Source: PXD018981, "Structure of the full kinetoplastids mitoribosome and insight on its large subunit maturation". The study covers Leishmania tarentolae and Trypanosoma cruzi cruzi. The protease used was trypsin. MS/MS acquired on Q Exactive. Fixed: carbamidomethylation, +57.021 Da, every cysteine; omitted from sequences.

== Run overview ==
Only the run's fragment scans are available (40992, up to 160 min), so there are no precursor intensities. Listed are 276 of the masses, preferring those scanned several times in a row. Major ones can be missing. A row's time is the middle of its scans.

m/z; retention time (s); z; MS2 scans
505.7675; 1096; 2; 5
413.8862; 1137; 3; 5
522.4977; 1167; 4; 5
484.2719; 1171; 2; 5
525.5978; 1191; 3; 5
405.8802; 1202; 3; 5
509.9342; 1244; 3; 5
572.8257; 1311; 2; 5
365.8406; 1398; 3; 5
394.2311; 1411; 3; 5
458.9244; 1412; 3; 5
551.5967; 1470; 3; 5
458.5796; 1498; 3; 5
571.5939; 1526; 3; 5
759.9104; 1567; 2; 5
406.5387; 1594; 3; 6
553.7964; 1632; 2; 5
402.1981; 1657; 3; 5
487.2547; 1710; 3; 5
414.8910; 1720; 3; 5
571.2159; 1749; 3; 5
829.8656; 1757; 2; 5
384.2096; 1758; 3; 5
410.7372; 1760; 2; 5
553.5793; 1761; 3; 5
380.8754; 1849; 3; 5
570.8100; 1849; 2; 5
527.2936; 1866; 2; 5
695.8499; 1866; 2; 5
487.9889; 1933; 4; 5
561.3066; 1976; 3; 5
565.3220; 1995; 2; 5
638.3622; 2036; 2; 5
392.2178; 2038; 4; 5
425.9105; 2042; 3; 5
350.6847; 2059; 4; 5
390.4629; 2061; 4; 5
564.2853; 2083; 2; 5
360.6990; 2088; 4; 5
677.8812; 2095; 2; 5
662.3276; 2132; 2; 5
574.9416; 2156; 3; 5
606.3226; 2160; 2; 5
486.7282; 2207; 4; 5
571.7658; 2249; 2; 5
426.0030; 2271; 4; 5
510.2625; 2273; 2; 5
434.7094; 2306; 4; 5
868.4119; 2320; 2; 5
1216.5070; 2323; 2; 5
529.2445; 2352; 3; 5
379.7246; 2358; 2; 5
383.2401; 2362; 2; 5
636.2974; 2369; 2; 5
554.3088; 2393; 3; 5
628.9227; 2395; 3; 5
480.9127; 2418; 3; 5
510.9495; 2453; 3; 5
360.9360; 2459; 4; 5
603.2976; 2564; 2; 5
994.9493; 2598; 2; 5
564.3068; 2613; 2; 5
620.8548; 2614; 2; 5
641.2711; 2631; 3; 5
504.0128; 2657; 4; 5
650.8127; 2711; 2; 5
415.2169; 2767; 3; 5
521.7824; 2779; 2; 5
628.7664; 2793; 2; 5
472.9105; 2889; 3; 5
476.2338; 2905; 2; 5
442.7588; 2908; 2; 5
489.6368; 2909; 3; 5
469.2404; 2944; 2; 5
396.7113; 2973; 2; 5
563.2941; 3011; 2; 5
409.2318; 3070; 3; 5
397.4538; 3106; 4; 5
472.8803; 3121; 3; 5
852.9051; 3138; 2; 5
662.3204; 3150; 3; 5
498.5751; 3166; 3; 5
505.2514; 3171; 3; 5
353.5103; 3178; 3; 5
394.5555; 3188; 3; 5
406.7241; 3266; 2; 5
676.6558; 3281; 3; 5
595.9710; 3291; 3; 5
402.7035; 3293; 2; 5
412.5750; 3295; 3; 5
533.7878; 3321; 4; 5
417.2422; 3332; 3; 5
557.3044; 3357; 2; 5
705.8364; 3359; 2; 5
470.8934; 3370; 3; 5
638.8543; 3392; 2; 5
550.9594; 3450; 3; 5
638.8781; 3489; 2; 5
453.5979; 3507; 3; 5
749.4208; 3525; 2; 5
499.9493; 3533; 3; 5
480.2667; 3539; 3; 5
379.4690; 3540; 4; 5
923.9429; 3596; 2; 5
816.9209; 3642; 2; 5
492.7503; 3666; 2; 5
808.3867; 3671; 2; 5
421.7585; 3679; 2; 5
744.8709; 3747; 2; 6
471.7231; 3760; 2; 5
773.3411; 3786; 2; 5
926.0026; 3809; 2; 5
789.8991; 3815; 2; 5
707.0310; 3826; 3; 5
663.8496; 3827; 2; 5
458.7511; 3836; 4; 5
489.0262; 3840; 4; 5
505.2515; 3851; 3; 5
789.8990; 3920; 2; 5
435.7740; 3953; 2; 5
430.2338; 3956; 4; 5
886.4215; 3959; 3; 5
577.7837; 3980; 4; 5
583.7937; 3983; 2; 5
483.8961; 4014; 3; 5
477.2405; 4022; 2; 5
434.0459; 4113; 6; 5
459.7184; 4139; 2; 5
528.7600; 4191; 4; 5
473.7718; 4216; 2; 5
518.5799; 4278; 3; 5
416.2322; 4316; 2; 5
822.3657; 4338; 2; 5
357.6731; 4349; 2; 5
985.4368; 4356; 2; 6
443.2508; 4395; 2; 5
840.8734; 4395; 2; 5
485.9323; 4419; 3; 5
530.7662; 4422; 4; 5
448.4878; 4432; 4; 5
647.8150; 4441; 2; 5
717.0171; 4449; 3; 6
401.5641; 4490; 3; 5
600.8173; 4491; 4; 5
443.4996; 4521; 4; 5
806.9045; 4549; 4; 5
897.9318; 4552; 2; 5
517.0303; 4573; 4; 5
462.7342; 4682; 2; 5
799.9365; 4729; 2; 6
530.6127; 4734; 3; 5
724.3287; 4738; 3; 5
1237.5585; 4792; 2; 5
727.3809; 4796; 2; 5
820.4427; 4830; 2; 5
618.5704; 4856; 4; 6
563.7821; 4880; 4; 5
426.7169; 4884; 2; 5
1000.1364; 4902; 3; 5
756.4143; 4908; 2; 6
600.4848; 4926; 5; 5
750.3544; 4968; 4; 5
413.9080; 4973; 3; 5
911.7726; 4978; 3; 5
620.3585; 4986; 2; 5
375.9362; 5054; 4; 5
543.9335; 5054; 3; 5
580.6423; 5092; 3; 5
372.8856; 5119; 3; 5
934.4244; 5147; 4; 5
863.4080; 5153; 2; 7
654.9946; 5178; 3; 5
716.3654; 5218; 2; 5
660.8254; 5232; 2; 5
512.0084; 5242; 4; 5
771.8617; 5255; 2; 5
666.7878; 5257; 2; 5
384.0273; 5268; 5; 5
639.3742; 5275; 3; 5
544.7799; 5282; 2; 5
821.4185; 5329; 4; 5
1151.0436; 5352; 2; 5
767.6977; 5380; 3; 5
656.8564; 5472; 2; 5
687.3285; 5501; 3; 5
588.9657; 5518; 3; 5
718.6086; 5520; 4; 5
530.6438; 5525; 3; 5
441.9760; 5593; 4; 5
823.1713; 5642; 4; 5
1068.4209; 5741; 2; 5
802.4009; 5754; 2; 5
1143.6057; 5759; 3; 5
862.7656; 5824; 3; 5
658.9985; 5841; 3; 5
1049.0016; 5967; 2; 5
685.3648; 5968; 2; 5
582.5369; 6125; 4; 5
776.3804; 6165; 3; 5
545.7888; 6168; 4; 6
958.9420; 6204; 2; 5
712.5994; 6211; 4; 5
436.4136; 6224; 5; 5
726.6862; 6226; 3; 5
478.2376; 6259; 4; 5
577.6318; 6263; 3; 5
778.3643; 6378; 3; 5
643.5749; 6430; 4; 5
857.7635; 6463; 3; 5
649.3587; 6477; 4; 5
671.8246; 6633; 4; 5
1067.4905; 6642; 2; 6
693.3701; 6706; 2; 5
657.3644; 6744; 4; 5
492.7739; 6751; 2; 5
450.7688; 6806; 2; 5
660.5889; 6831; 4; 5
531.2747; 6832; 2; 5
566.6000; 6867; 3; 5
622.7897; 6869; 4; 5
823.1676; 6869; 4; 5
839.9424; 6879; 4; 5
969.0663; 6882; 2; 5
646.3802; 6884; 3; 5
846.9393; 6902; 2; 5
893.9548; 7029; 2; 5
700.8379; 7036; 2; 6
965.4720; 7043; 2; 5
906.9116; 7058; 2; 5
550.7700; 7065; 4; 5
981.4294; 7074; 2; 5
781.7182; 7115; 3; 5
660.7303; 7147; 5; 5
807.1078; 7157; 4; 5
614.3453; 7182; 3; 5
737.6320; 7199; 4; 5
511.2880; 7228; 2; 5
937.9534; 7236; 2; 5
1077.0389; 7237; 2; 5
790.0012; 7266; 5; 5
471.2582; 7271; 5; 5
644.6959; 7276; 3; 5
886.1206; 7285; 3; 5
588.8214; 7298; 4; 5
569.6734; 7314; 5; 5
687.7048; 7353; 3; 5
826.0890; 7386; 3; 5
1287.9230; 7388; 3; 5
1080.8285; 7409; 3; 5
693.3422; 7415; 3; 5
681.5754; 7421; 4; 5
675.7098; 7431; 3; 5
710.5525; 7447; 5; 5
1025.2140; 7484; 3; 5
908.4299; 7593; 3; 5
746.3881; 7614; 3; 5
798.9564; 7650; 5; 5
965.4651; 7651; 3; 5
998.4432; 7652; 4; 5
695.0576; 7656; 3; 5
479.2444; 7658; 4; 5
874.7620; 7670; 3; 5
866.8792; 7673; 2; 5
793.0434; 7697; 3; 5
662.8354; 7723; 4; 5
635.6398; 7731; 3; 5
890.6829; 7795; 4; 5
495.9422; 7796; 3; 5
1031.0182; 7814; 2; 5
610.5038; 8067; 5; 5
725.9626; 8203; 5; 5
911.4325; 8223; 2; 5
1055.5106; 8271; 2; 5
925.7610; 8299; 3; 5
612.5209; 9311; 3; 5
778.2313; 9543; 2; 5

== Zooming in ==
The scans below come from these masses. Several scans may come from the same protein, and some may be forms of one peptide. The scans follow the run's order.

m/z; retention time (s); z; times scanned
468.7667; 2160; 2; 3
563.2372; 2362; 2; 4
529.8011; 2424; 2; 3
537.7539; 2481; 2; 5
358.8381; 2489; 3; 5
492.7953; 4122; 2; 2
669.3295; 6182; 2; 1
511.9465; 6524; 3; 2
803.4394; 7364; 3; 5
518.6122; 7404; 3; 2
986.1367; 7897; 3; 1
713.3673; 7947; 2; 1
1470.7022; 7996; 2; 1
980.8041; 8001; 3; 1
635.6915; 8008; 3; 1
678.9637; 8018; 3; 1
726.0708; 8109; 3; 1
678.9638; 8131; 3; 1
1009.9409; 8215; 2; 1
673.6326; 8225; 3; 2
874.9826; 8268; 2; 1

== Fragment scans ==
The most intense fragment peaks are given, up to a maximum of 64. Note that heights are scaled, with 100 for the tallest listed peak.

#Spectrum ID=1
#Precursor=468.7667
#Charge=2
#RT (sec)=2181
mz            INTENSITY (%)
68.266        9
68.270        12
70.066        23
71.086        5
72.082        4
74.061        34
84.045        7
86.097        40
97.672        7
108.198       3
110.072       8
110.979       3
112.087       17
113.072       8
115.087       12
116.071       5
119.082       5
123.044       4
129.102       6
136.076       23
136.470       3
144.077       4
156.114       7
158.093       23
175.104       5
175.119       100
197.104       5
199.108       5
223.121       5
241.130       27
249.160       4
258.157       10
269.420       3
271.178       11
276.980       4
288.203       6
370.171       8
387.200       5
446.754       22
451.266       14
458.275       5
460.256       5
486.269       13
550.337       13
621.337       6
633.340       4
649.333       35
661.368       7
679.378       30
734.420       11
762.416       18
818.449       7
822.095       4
Explained peaks: 72.082 (Imm-V), 74.061 (a1), 84.045 (Imm-E-H2O), 86.097 (Imm-L/I), 112.087 (Imm-R-NH3), 136.076 (Imm-Y), 158.093 (y1-NH3), 175.119 (y1), 241.130 (b2-NH3), 258.157 (b2), 271.178 (y2-NH3), 288.203 (y2), 370.171 (b3-NH3), 387.200 (b3), 451.266 (y3), 458.275 (a4), 460.256 (parent-NH3^2+), 486.269 (b4), 550.337 (y4), 621.337 (a5), 649.333 (b5), 661.368 (y5-H2O), 679.378 (y5), 734.420 (a6), 762.416 (b6), 818.449 (y6-NH3)
Putative peptide: TREVYLR - 99%
Protein: Uncharacterized protein (LtaPh_2409100, A0A640KI98)

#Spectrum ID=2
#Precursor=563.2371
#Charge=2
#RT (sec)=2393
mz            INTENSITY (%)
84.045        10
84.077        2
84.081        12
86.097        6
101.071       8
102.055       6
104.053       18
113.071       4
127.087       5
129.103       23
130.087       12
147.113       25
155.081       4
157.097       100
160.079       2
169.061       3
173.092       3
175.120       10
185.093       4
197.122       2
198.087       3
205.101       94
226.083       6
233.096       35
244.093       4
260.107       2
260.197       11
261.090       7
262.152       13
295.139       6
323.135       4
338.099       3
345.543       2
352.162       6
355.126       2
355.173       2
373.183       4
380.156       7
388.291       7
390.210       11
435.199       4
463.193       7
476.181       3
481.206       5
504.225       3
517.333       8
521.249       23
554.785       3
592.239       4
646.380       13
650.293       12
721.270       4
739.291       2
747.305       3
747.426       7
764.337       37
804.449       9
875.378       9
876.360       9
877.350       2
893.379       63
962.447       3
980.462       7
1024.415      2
Explained peaks: 84.045 (Imm-E-H2O), 101.071 (Imm-Q), 102.055 (Imm-E), 104.053 (Imm-M), 175.120 (y1), 205.101 (a2), 226.083 (internal EN-H2O), 233.096 (b2), 244.093 (internal EN), 260.107 (internal MQ), 261.090 (internal ME), 262.152 (y2), 373.183 (y3-NH3), 390.210 (y3), 476.181 (b4), 504.225 (y4-NH3), 521.249 (y4), 650.293 (y5), 747.305 (y6-NH3), 764.337 (y6), 876.360 (y7-NH3), 893.379 (y7), 1024.415 (y8)
Putative peptide: TMENEMQSR - 99%
Protein: Uncharacterized protein (LtaPh_2409100, A0A640KI98)

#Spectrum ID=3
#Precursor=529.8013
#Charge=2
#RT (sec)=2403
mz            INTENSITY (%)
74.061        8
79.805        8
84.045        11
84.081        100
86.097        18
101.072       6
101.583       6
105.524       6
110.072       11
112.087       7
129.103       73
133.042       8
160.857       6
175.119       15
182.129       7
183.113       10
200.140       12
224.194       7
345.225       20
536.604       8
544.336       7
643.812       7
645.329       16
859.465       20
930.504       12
Explained peaks: 74.061 (Imm-T), 84.081 (Imm-K-NH3), 86.097 (Imm-L/I), 112.087 (Imm-R-NH3), 175.119 (y1), 182.129 (b2-H2O), 183.113 (b2-NH3), 200.140 (b2), 345.225 (y3), 645.329 (y6), 859.465 (y8), 930.504 (y9)
Putative peptide: KATLNADGLR - 99%
Protein: Uncharacterized protein (LtaPh_2409100, A0A640KI98)

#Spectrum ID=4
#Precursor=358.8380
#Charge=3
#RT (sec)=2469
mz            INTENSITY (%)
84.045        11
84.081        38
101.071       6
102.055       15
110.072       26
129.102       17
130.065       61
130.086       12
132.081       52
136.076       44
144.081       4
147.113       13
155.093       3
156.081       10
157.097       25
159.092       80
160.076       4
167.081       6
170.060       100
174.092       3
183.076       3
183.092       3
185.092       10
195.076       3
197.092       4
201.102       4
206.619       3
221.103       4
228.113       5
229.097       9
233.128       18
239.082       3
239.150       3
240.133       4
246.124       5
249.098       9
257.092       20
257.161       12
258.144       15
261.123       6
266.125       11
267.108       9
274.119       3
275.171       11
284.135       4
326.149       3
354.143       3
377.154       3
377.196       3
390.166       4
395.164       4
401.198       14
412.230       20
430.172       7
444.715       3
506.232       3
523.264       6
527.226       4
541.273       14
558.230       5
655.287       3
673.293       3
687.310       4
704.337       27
Explained peaks: 84.045 (Imm-E-H2O), 84.081 (Imm-K-NH3), 101.071 (Imm-Q), 102.055 (Imm-E), 110.072 (Imm-H), 129.102 (y1-H2O), 130.086 (y1-NH3), 136.076 (Imm-Y), 147.113 (y1), 159.092 (Imm-W), 206.619 (y3^2+), 246.124 (a2), 257.161 (y2-H2O), 258.144 (y2-NH3), 274.119 (b2), 275.171 (y2), 390.166 (internal PYE), 401.198 (y6^2+), 412.230 (y3), 430.172 (internal YEH), 444.715 (y7^2+), 523.264 (y4-H2O), 527.226 (internal PYEH), 541.273 (y4), 558.230 (internal YEHQ), 655.287 (internal PYEHQ), 687.310 (y5-NH3), 704.337 (y5)
Putative peptide: WSPYEHQK - 99%
Protein: Uncharacterized protein (LtaPh_2409100, A0A640KI98)

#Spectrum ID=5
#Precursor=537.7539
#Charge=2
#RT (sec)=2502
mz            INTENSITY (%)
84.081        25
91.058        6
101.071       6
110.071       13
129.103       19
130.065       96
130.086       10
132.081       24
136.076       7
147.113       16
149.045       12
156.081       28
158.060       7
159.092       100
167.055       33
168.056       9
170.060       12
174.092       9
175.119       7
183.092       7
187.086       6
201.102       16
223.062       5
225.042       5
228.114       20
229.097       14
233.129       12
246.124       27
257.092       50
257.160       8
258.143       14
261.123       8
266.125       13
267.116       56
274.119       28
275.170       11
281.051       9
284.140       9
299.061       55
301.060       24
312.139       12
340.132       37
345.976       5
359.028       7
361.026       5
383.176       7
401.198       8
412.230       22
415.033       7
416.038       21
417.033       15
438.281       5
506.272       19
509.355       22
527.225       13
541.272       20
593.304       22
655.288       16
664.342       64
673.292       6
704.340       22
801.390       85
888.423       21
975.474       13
Same neutral mass as scan 4, at another charge. Shared peaks include that scan's b2, y1, y2, y3, y4, y5 and y6^2+.
Explained peaks: 84.081 (Imm-K-NH3), 101.071 (Imm-Q), 110.071 (Imm-H), 129.103 (y1-H2O), 130.086 (y1-NH3), 136.076 (Imm-Y), 147.113 (y1), 159.092 (Imm-W), 246.124 (a2), 257.160 (y2-H2O), 258.143 (y2-NH3), 274.119 (b2), 275.170 (y2), 401.198 (y6^2+), 412.230 (y3), 527.225 (internal PYEH), 541.272 (y4), 655.288 (internal PYEHQ), 704.340 (y5), 801.390 (y6), 888.423 (y7)
Putative peptide: WSPYEHQK - 99%
Protein: Uncharacterized protein (LtaPh_2409100, A0A640KI98)

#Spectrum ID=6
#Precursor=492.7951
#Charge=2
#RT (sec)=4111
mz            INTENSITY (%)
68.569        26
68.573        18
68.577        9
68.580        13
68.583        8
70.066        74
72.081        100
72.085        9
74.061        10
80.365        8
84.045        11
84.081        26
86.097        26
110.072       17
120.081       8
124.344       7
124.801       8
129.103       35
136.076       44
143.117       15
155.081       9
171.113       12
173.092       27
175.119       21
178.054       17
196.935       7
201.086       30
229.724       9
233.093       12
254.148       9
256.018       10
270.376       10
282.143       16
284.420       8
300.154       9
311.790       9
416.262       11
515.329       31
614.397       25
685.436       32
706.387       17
Explained peaks: 72.081 (Imm-V), 84.045 (Imm-E-H2O), 86.097 (Imm-L/I), 143.117 (internal AV-CO), 171.113 (internal AV), 173.092 (a2), 175.119 (y1), 201.086 (b2), 282.143 (b3-H2O), 300.154 (b3), 416.262 (y3), 515.329 (y4), 614.397 (y5), 685.436 (y6)
Putative peptide: EAVAVVLQR - 99%
Protein: Uncharacterized protein (LtaPh_2409100, A0A640KI98)

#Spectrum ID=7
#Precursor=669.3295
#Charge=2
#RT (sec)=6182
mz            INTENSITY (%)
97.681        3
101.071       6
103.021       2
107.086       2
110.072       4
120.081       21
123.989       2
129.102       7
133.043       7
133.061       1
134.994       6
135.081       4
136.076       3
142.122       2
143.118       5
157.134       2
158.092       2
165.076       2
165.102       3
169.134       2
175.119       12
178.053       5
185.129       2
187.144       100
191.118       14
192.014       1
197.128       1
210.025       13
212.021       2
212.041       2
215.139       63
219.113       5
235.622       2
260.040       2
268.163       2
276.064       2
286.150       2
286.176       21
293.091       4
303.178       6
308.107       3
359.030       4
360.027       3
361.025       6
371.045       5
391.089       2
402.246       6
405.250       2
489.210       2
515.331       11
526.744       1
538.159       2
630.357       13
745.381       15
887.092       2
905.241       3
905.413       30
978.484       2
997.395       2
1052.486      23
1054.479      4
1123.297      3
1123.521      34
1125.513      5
Explained peaks: 101.071 (Imm-Q), 120.081 (Imm-F), 133.043 (Imm-C(cam)), 157.134 (internal LA-CO), 158.092 (y1-NH3), 175.119 (y1), 185.129 (internal LA), 187.144 (a2), 191.118 (internal AF-CO), 197.128 (b2-H2O), 215.139 (b2), 219.113 (internal AF), 268.163 (b3-H2O), 276.064 (internal CD), 286.150 (y2-NH3), 286.176 (b3), 303.178 (y2), 308.107 (internal FC), 391.089 (internal CDD), 402.246 (y3), 515.331 (y4), 526.744 (y8^2+), 538.159 (internal FCDD), 630.357 (y5), 745.381 (y6), 905.413 (y7), 1052.486 (y8), 1123.521 (y9)
Putative peptide: TLAFCDDLVQR - 99%
Protein: Uncharacterized protein (LtaPh_2409100, A0A640KI98)

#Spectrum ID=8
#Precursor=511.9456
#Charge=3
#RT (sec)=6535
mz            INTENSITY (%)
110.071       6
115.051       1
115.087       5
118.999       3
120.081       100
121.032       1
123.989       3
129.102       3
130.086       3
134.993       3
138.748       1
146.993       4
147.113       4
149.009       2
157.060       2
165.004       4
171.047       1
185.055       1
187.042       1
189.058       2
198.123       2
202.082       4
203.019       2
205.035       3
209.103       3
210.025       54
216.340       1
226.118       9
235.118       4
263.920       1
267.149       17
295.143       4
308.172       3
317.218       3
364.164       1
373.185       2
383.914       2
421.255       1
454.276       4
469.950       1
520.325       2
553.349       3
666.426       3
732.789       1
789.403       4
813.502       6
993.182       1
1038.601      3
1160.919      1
Explained peaks: 110.071 (Imm-H), 120.081 (Imm-F), 129.102 (y1-H2O), 130.086 (y1-NH3), 147.113 (y1), 198.123 (internal PQ-CO), 202.082 (internal SN), 209.103 (internal HA), 226.118 (internal PQ), 267.149 (a2), 295.143 (b2), 308.172 (internal VHA), 317.218 (y3), 364.164 (b3-H2O), 373.185 (internal PQF), 421.255 (internal LVHA), 454.276 (y4), 553.349 (y5), 666.426 (y6), 813.502 (y7), 1038.601 (y9)
Putative peptide: FFSNPQFLVHAVK - 99%
Protein: Uncharacterized protein (LtaPh_2409100, A0A640KI98)

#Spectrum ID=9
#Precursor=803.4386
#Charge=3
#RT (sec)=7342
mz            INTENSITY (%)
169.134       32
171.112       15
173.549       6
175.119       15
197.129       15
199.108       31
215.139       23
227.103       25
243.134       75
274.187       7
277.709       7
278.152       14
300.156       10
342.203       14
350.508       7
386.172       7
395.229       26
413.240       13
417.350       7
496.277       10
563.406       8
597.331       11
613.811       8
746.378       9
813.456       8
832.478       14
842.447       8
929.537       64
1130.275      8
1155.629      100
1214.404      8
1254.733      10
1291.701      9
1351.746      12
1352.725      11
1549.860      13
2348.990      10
Explained peaks: 169.134 (internal PV-CO), 171.112 (internal VA), 175.119 (y1), 197.129 (internal PV), 199.108 (internal TP), 215.139 (a2), 227.103 (internal PE), 243.134 (b2), 274.187 (y2), 300.156 (internal EVA), 342.203 (b3), 395.229 (b4-H2O), 413.240 (b4), 832.478 (y7), 929.537 (y8), 1155.629 (y10), 1351.746 (y12), 1549.860 (y14)
Putative peptide: LEVAMLTTPTPVPEPPNPHLVR - 90%
Protein: Uncharacterized protein (LtaPh_2409100, A0A640KI98)

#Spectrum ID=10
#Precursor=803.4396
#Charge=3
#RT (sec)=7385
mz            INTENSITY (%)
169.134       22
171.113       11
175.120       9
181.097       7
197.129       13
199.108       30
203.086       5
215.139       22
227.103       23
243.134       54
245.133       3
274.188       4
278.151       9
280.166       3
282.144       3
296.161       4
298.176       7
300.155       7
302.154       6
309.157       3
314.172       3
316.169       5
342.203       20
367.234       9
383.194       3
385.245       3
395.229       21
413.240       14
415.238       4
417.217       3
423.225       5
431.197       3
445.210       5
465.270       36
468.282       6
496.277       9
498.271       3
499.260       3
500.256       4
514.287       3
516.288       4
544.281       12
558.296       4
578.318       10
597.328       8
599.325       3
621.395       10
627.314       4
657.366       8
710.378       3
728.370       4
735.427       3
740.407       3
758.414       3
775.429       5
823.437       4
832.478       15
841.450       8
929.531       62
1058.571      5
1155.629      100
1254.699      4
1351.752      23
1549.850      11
The same precursor as scan 9. Recurring here: that scan's b4, y1, y2, y7, y8, y10, y12 and y14.
Explained peaks: 169.134 (internal PV-CO), 171.113 (internal VA), 175.120 (y1), 181.097 (internal TP-H2O), 197.129 (internal PV), 199.108 (internal TP), 203.086 (internal AM), 215.139 (a2), 227.103 (internal PE), 243.134 (b2), 245.133 (internal ML), 274.188 (y2), 278.151 (internal PTP-H2O), 280.166 (internal TPV-H2O), 282.144 (internal EVA-H2O), 296.161 (internal PTP), 298.176 (internal TPV), 300.155 (internal EVA), 302.154 (internal VAM), 309.157 (internal PPN), 316.169 (internal AML), 342.203 (b3), 385.245 (a4), 395.229 (b4-H2O), 413.240 (b4), 415.238 (internal VAML), 417.217 (internal AMLT), 423.225 (internal PVPE), 431.197 (internal EVAM), 465.270 (y8^2+), 516.288 (a5), 544.281 (b5), 578.318 (y10^2+), 657.366 (b6), 735.427 (y6), 740.407 (b7-H2O), 758.414 (b7), 775.429 (y14^2+), 832.478 (y7), 841.450 (b8-H2O), 929.531 (y8), 1058.571 (y9), 1155.629 (y10), 1254.699 (y11), 1351.752 (y12), 1549.850 (y14)
Putative peptide: LEVAMLTTPTPVPEPPNPHLVR - 99%
Protein: Uncharacterized protein (LtaPh_2409100, A0A640KI98)

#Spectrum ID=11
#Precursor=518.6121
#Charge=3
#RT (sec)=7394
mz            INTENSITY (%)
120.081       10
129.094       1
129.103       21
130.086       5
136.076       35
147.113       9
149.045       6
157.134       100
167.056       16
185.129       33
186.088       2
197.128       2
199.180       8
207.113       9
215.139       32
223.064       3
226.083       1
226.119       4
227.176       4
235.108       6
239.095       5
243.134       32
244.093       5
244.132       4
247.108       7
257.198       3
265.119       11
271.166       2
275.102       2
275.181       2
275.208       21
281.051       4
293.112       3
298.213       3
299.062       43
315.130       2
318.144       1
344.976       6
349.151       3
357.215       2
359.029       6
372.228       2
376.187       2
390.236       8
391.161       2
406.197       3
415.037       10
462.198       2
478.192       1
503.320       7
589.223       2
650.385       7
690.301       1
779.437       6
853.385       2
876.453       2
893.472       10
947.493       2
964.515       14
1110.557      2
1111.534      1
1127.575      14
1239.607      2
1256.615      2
Explained peaks: 120.081 (Imm-F), 129.103 (y1-H2O), 130.086 (y1-NH3), 136.076 (Imm-Y), 147.113 (y1), 157.134 (a2), 185.129 (b2), 186.088 (internal AN), 199.180 (internal LL-CO), 207.113 (internal YA-CO), 215.139 (internal LE-CO), 226.083 (internal NE-H2O), 227.176 (internal LL), 235.108 (internal YA), 243.134 (internal LE), 244.093 (internal NE), 244.132 (internal DK), 257.198 (y2-H2O), 265.119 (internal EY-CO), 275.102 (internal EY-H2O), 275.208 (y2), 293.112 (internal EY), 298.213 (b3), 315.130 (internal ANE), 349.151 (internal YAN), 357.215 (internal LDK), 372.228 (y3-H2O), 376.187 (internal FLD), 390.236 (y3), 391.161 (internal NEF), 406.197 (internal LEY), 462.198 (internal ANEF), 478.192 (internal EYAN), 503.320 (y4), 650.385 (y5), 779.437 (y6), 876.453 (y7-NH3), 893.472 (y7), 947.493 (y8-NH3), 964.515 (y8), 1110.557 (y9-NH3), 1127.575 (y9), 1256.615 (y10)
Putative peptide: ALLEYANEFLDKK - 99%
Protein: Uncharacterized protein (LtaPh_2409100, A0A640KI98)

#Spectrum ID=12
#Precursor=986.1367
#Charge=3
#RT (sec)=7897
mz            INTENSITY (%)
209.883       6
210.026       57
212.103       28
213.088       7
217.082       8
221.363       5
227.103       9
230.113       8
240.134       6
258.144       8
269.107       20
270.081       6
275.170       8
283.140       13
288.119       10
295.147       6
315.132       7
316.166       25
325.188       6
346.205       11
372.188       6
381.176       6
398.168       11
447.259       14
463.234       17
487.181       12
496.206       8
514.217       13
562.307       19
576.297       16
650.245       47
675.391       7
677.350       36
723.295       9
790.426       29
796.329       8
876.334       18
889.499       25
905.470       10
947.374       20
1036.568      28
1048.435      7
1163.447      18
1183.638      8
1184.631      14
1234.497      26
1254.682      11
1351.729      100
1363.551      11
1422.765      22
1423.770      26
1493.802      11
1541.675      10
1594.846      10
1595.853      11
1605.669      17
Explained peaks: 212.103 (internal QT-H2O), 217.082 (internal TD), 227.103 (internal PE), 230.113 (internal QT), 240.134 (internal AAP), 258.144 (y2-NH3), 269.107 (b2), 275.170 (y2), 288.119 (internal ATD), 295.147 (internal FF), 315.132 (internal DAQ), 316.166 (internal PAF), 346.205 (y3), 372.188 (internal AQTA), 447.259 (y4), 463.234 (internal PAFF), 487.181 (b4), 514.217 (internal PEATD), 562.307 (internal PAFFV), 576.297 (y5), 650.245 (b5), 675.391 (internal PAFFVL), 677.350 (y6), 723.295 (b13-H2O^2+), 790.426 (y7), 876.334 (b7), 889.499 (y8), 947.374 (b8), 1036.568 (y9), 1048.435 (b9), 1163.447 (b10), 1183.638 (y10), 1234.497 (b11), 1254.682 (y11), 1351.729 (y12), 1422.765 (y13), 1423.770 (y13 isotope), 1493.802 (y14), 1541.675 (b15-CH4SO), 1594.846 (y15), 1595.853 (y15 isotope), 1605.669 (b15)
Putative peptide: HMAM[+15.9949]YPEATDAQTAAPAFFVLTETAQK - 95%
Protein: Uncharacterized protein (LtaPh_2409100, A0A640KI98)

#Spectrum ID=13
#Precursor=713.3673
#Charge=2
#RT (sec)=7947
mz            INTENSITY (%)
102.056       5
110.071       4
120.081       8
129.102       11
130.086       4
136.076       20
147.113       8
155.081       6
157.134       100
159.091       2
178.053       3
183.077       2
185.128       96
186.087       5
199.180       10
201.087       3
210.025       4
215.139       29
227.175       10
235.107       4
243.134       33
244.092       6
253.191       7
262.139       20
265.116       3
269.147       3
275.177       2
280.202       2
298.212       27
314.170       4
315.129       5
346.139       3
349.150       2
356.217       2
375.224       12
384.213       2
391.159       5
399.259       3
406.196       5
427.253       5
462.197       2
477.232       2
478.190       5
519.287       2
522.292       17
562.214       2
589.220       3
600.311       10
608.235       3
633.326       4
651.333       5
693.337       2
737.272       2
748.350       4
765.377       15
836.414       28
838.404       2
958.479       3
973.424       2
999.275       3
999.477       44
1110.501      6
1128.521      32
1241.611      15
Against scan 11, this peptide measures about 128.09 Da lighter. The peaks in common include that scan's b2, b3 and y1. Shifted by that mass: scan 11's y3 to 262.139 (y2 here), y4 to 375.224 (y3 here), y5 to 522.292 (y4 here), y6 to 651.333 (y5 here), y7 to 765.377 (y6 here).
Explained peaks: 102.056 (Imm-E), 120.081 (Imm-F), 129.102 (y1-H2O), 130.086 (y1-NH3), 136.076 (Imm-Y), 147.113 (y1), 157.134 (a2), 185.128 (b2), 186.087 (internal AN), 199.180 (internal LL-CO), 215.139 (internal LE-CO), 227.175 (internal LL), 235.107 (internal YA), 243.134 (internal LE), 244.092 (internal NE), 262.139 (y2), 280.202 (b3-H2O), 298.212 (b3), 315.129 (internal ANE), 349.150 (internal YAN), 356.217 (internal LLE), 375.224 (y3), 391.159 (internal NEF), 399.259 (a4), 406.196 (internal LEY), 427.253 (b4), 462.197 (internal ANEF), 477.232 (internal LEYA), 478.190 (internal EYAN), 522.292 (y4), 633.326 (y5-H2O), 651.333 (y5), 748.350 (y6-NH3), 765.377 (y6), 836.414 (y7), 999.477 (y8), 1110.501 (y9-H2O), 1128.521 (y9), 1241.611 (y10)
Putative peptide: ALLEYANEFLDK - 99%
Protein: Uncharacterized protein (LtaPh_2409100, A0A640KI98)

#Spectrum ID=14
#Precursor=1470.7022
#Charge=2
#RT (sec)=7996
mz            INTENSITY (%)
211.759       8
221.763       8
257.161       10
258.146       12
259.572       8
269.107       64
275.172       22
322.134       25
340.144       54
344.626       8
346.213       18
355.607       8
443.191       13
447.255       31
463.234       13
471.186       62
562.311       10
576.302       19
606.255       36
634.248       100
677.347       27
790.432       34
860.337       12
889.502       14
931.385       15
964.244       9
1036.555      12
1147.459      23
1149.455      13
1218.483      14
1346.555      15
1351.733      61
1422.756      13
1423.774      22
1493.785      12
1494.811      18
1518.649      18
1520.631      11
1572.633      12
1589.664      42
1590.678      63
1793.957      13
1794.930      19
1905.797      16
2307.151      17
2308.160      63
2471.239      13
Against scan 12, the neutral mass is about 16.00 Da lighter. Recurring here: scan 12's y5, y6, y7, y8, y9, y12, y13 and y14. Moved by the same mass: scan 12's b4 to 471.186, b5 to 634.248, b7 to 860.337, b8 to 931.385, b10 to 1147.459.
Explained peaks: 257.161 (y2-H2O), 258.146 (y2-NH3), 269.107 (b2), 275.172 (y2), 322.134 (b3-H2O), 340.144 (b3), 346.213 (y3), 443.191 (a4), 447.255 (y4), 463.234 (internal PAFF), 471.186 (b4), 576.302 (y5), 606.255 (a5), 634.248 (b5), 677.347 (y6), 790.432 (y7), 860.337 (b7), 889.502 (y8), 931.385 (b8), 1036.555 (y9), 1147.459 (b10), 1218.483 (b11), 1346.555 (b12), 1351.733 (y12), 1422.756 (y13), 1493.785 (y14), 1518.649 (b14), 1572.633 (b15-NH3), 1589.664 (b15), 1590.678 (b15 isotope), 1793.957 (y17), 2307.151 (y22)
Putative peptide: HMAMYPEATDAQTAAPAFFVLTETAQK - 99%
Protein: Uncharacterized protein (LtaPh_2409100, A0A640KI98)

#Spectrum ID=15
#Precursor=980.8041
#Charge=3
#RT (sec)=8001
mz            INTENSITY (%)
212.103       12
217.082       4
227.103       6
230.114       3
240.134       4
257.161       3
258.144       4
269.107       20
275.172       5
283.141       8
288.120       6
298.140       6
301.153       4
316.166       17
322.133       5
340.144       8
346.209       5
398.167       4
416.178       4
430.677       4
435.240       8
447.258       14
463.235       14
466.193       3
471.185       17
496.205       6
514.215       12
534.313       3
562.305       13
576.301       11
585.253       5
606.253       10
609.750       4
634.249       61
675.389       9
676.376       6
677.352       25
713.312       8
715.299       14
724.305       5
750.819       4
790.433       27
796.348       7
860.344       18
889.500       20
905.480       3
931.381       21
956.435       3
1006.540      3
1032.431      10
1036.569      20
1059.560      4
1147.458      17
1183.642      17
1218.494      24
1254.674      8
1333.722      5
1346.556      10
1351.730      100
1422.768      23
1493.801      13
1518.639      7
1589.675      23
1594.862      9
Same neutral mass as scan 14, at another charge and at about the same time. Shared peaks include scan 14's y5, y6, y7, y8, y9, y12, y13 and y14.
Explained peaks: 212.103 (internal QT-H2O), 217.082 (internal TD), 227.103 (internal PE), 230.114 (internal QT), 240.134 (internal AAP), 257.161 (y2-H2O), 258.144 (y2-NH3), 269.107 (b2), 275.172 (y2), 283.141 (internal AQT-H2O), 288.120 (internal ATD), 298.140 (internal PEA), 301.153 (internal AQT), 316.166 (internal PAF), 322.133 (b3-H2O), 340.144 (b3), 346.209 (y3), 416.178 (internal TDAQ), 430.677 (b7^2+), 447.258 (y4), 463.235 (internal PAFF), 466.193 (b8^2+), 471.185 (b4), 514.215 (internal PEATD), 562.305 (internal PAFFV), 576.301 (y5), 585.253 (internal PEATDA), 606.253 (a5), 609.750 (b11^2+), 634.249 (b5), 675.389 (internal PAFFVL), 677.352 (y6), 715.299 (b13-H2O^2+), 724.305 (b13^2+), 750.819 (b14-H2O^2+), 790.433 (y7), 860.344 (b7), 889.500 (y8), 931.381 (b8), 1032.431 (b9), 1036.569 (y9), 1147.458 (b10), 1183.642 (y10), 1218.494 (b11), 1254.674 (y11), 1333.722 (y12-H2O), 1346.556 (b12), 1351.730 (y12), 1422.768 (y13), 1493.801 (y14), 1518.639 (b14), 1589.675 (b15), 1594.862 (y15)
Putative peptide: HMAMYPEATDAQTAAPAFFVLTETAQK - 99%
Protein: Uncharacterized protein (LtaPh_2409100, A0A640KI98)

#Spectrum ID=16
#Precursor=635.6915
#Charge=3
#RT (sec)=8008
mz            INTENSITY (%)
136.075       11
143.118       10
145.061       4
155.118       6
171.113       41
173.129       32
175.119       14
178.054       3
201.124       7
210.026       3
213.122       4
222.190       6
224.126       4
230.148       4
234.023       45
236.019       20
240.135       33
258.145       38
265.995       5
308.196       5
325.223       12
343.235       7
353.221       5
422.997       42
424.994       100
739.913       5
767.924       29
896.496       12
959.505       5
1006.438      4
Explained peaks: 143.118 (a2), 171.113 (b2), 175.119 (y1), 230.148 (a3), 240.135 (b3-H2O), 258.145 (b3), 353.221 (b4-H2O), 767.924 (y14^2+), 896.496 (y17^2+), 959.505 (y8-NH3)
Putative peptide: LGSLGTSSLLSTLLCARR - 90%
Protein: Uncharacterized protein (LtaPh_2409100, A0A640KI98)

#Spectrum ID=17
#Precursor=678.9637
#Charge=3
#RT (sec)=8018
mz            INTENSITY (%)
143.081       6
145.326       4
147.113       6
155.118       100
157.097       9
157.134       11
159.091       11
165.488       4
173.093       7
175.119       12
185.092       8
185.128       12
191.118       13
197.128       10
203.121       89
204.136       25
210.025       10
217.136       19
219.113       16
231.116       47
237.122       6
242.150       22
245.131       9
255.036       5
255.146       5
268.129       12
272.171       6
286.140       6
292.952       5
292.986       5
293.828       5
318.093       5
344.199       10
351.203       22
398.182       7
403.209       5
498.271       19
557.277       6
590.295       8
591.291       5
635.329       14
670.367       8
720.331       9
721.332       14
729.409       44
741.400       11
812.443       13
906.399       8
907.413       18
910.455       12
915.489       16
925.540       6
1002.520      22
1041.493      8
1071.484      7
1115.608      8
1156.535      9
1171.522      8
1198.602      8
Explained peaks: 147.113 (y1), 203.121 (a2), 204.136 (y2), 231.116 (b2), 318.093 (internal SDD), 344.199 (b3), 351.203 (y3), 498.271 (y4), 635.329 (y5), 910.455 (y7), 1041.493 (y8), 1156.535 (y9)
Putative peptide: VMLASDDM[+15.9949]DMFQHFFGK - 95%
Protein: Uncharacterized protein (LtaPh_2409100, A0A640KI98)

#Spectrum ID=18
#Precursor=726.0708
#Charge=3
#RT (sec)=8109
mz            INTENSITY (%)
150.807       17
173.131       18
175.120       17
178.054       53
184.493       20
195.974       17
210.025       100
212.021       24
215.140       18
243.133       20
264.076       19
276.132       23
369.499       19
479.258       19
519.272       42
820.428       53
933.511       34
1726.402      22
Explained peaks: 175.120 (y1), 215.140 (a2), 243.133 (b2), 519.272 (y4), 820.428 (y7), 933.511 (y8)
Putative peptide: LEGKLGSLGTSSLLSTLLCAR - 90%
Protein: Uncharacterized protein (LtaPh_2409100, A0A640KI98)

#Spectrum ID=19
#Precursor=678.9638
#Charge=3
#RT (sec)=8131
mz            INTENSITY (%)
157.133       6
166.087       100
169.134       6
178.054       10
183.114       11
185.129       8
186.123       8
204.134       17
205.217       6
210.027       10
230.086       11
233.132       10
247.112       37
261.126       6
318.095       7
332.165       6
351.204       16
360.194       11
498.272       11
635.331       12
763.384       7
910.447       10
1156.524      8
The same precursor as scan 17, but 2 min later. A modification may sit on another residue here, which would move the fragments between the two sites. Shared peaks include scan 17's y2, y3, y4, y5, y7 and y9.
Explained peaks: 183.114 (b2-CH4SO), 186.123 (y2-H2O), 204.134 (y2), 247.112 (b2), 318.095 (internal SDD), 332.165 (internal M[+15.9949]LA), 351.204 (y3), 360.194 (b3), 498.272 (y4), 635.331 (y5), 763.384 (y6), 910.447 (y7), 1156.524 (y9)
Putative peptide: VM[+15.9949]LASDDMDMFQHFFGK - 99%
Protein: Uncharacterized protein (LtaPh_2409100, A0A640KI98)

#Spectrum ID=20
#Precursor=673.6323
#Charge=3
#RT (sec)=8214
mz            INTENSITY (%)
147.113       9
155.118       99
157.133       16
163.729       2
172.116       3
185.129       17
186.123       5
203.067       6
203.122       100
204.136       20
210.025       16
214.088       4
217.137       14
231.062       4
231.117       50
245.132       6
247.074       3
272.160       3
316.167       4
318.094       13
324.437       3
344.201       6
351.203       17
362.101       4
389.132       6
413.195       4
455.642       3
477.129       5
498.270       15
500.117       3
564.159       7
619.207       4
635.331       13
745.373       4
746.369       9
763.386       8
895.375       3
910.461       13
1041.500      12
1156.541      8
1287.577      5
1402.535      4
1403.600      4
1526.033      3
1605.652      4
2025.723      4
Against scan 17, this peptide measures about 15.99 Da lighter. The peaks in common include scan 17's y1, y2, y3, y4, y5, y7, y8 and y9.
Explained peaks: 147.113 (y1), 157.133 (internal LA-CO), 185.129 (internal LA), 186.123 (y2-H2O), 203.067 (internal SD), 203.122 (a2), 204.136 (y2), 217.137 (internal ML-CO), 231.062 (internal DD), 231.117 (b2), 245.132 (internal ML), 247.074 (internal DM), 272.160 (internal LAS), 316.167 (internal MLA), 318.094 (internal SDD), 344.201 (b3), 351.203 (y3), 362.101 (internal DDM), 389.132 (internal ASDD), 413.195 (internal FQH), 477.129 (internal DDMD), 498.270 (y4), 635.331 (y5), 746.369 (y6-NH3), 763.386 (y6), 910.461 (y7), 1041.500 (y8), 1156.541 (y9), 1287.577 (y10)
Putative peptide: VMLASDDMDMFQHFFGK - 99%
Protein: Uncharacterized protein (LtaPh_2409100, A0A640KI98)

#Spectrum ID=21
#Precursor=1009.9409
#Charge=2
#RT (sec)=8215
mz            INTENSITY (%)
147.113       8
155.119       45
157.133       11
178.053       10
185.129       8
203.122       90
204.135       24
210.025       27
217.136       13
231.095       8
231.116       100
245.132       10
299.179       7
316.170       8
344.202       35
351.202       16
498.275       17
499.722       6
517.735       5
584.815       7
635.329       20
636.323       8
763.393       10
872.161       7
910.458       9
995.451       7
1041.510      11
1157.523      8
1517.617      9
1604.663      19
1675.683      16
The same neutral mass as scan 20, at another charge and at about the same time. The peaks in common include scan 20's y1, y2, y3, y4, y5, y6, y7 and y8.
Explained peaks: 147.113 (y1), 157.133 (internal LA-CO), 185.129 (internal LA), 203.122 (a2), 204.135 (y2), 217.136 (internal ML-CO), 231.116 (b2), 245.132 (internal ML), 316.170 (internal MLA), 344.202 (b3), 351.202 (y3), 498.275 (y4), 635.329 (y5), 763.393 (y6), 910.458 (y7), 1041.510 (y8), 1517.617 (y12), 1604.663 (y13), 1675.683 (y14)
Putative peptide: VMLASDDMDMFQHFFGK - 99%
Protein: Uncharacterized protein (LtaPh_2409100, A0A640KI98)

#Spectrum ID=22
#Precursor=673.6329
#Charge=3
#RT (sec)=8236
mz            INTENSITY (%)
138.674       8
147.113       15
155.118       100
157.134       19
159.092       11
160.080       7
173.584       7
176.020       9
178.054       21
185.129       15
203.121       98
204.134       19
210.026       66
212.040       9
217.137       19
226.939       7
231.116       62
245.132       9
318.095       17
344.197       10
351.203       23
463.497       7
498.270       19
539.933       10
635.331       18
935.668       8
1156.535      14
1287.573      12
Same precursor as scan 20 and at about the same time. Shared peaks include scan 20's b3, y1, y2, y3, y4, y5, y9 and y10.
Explained peaks: 147.113 (y1), 157.134 (internal LA-CO), 185.129 (internal LA), 203.121 (a2), 204.134 (y2), 217.137 (internal ML-CO), 231.116 (b2), 245.132 (internal ML), 318.095 (internal SDD), 344.197 (b3), 351.203 (y3), 498.270 (y4), 635.331 (y5), 1156.535 (y9), 1287.573 (y10)
Putative peptide: VMLASDDMDMFQHFFGK - 99%
Protein: Uncharacterized protein (LtaPh_2409100, A0A640KI98)

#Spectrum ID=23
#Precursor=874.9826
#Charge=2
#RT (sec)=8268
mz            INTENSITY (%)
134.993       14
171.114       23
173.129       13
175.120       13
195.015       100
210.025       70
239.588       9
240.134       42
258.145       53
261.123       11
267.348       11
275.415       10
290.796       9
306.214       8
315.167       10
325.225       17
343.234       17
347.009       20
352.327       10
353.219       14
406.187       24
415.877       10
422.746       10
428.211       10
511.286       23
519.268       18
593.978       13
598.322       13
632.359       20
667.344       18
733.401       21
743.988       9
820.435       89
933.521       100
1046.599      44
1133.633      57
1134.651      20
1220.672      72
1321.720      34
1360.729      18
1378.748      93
Relative to scan 16, this peptide measures about 156.10 Da lighter. The peaks in common include that scan's b2, b3 and y1.
Explained peaks: 171.114 (b2), 175.120 (y1), 240.134 (b3-H2O), 258.145 (b3), 315.167 (internal GSLG), 353.219 (b4-H2O), 406.187 (y3), 511.286 (b6-H2O), 519.268 (y4), 598.322 (b7-H2O), 632.359 (y5), 733.401 (y6), 820.435 (y7), 933.521 (y8), 1046.599 (y9), 1133.633 (y10), 1220.672 (y11), 1321.720 (y12), 1360.729 (y13-H2O), 1378.748 (y13)
Putative peptide: LGSLGTSSLLSTLLCAR - 99%
Protein: Uncharacterized protein (LtaPh_2409100, A0A640KI98)

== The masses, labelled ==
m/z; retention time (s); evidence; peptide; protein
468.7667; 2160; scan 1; TREVYLR; Uncharacterized protein (A0A640KI98)
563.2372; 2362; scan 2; TMENEMQSR; Uncharacterized protein (A0A640KI98)
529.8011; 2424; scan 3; KATLNADGLR; Uncharacterized protein (A0A640KI98)
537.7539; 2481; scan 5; WSPYEHQK; Uncharacterized protein (A0A640KI98)
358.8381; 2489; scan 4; WSPYEHQK; Uncharacterized protein (A0A640KI98)
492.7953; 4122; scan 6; EAVAVVLQR; Uncharacterized protein (A0A640KI98)
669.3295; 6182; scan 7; TLAFCDDLVQR; Uncharacterized protein (A0A640KI98)
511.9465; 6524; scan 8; FFSNPQFLVHAVK; Uncharacterized protein (A0A640KI98)
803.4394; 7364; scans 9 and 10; LEVAMLTTPTPVPEPPNPHLVR; Uncharacterized protein (A0A640KI98)
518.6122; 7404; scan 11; ALLEYANEFLDKK; Uncharacterized protein (A0A640KI98)
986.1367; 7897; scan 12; HMAM[+15.9949]YPEATDAQTAAPAFFVLTETAQK; Uncharacterized protein (A0A640KI98)
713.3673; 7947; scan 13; ALLEYANEFLDK; Uncharacterized protein (A0A640KI98)
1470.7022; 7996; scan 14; HMAMYPEATDAQTAAPAFFVLTETAQK; Uncharacterized protein (A0A640KI98)
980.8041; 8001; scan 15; HMAMYPEATDAQTAAPAFFVLTETAQK; Uncharacterized protein (A0A640KI98)
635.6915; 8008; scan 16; LGSLGTSSLLSTLLCARR; Uncharacterized protein (A0A640KI98)
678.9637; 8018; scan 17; VMLASDDM[+15.9949]DMFQHFFGK; Uncharacterized protein (A0A640KI98)
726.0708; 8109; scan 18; LEGKLGSLGTSSLLSTLLCAR; Uncharacterized protein (A0A640KI98)
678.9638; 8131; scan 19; VM[+15.9949]LASDDMDMFQHFFGK; Uncharacterized protein (A0A640KI98)
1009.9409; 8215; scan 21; VMLASDDMDMFQHFFGK; Uncharacterized protein (A0A640KI98)
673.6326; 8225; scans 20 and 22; VMLASDDMDMFQHFFGK; Uncharacterized protein (A0A640KI98)
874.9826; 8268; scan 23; LGSLGTSSLLSTLLCAR; Uncharacterized protein (A0A640KI98)

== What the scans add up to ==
- Scans 1, 2, 3, 4, 5, 6, 7, 8, 9, 10, 11, 12, 13, 14, 15, 16, 17, 18, 19, 20, 21, 22 and 23: 15 peptides of Uncharacterized protein (LtaPh_2409100, A0A640KI98). These scans cover residues 291-297, 301-339, 343-350, 373-441, 446-467 and 476-497 of its 811 residues.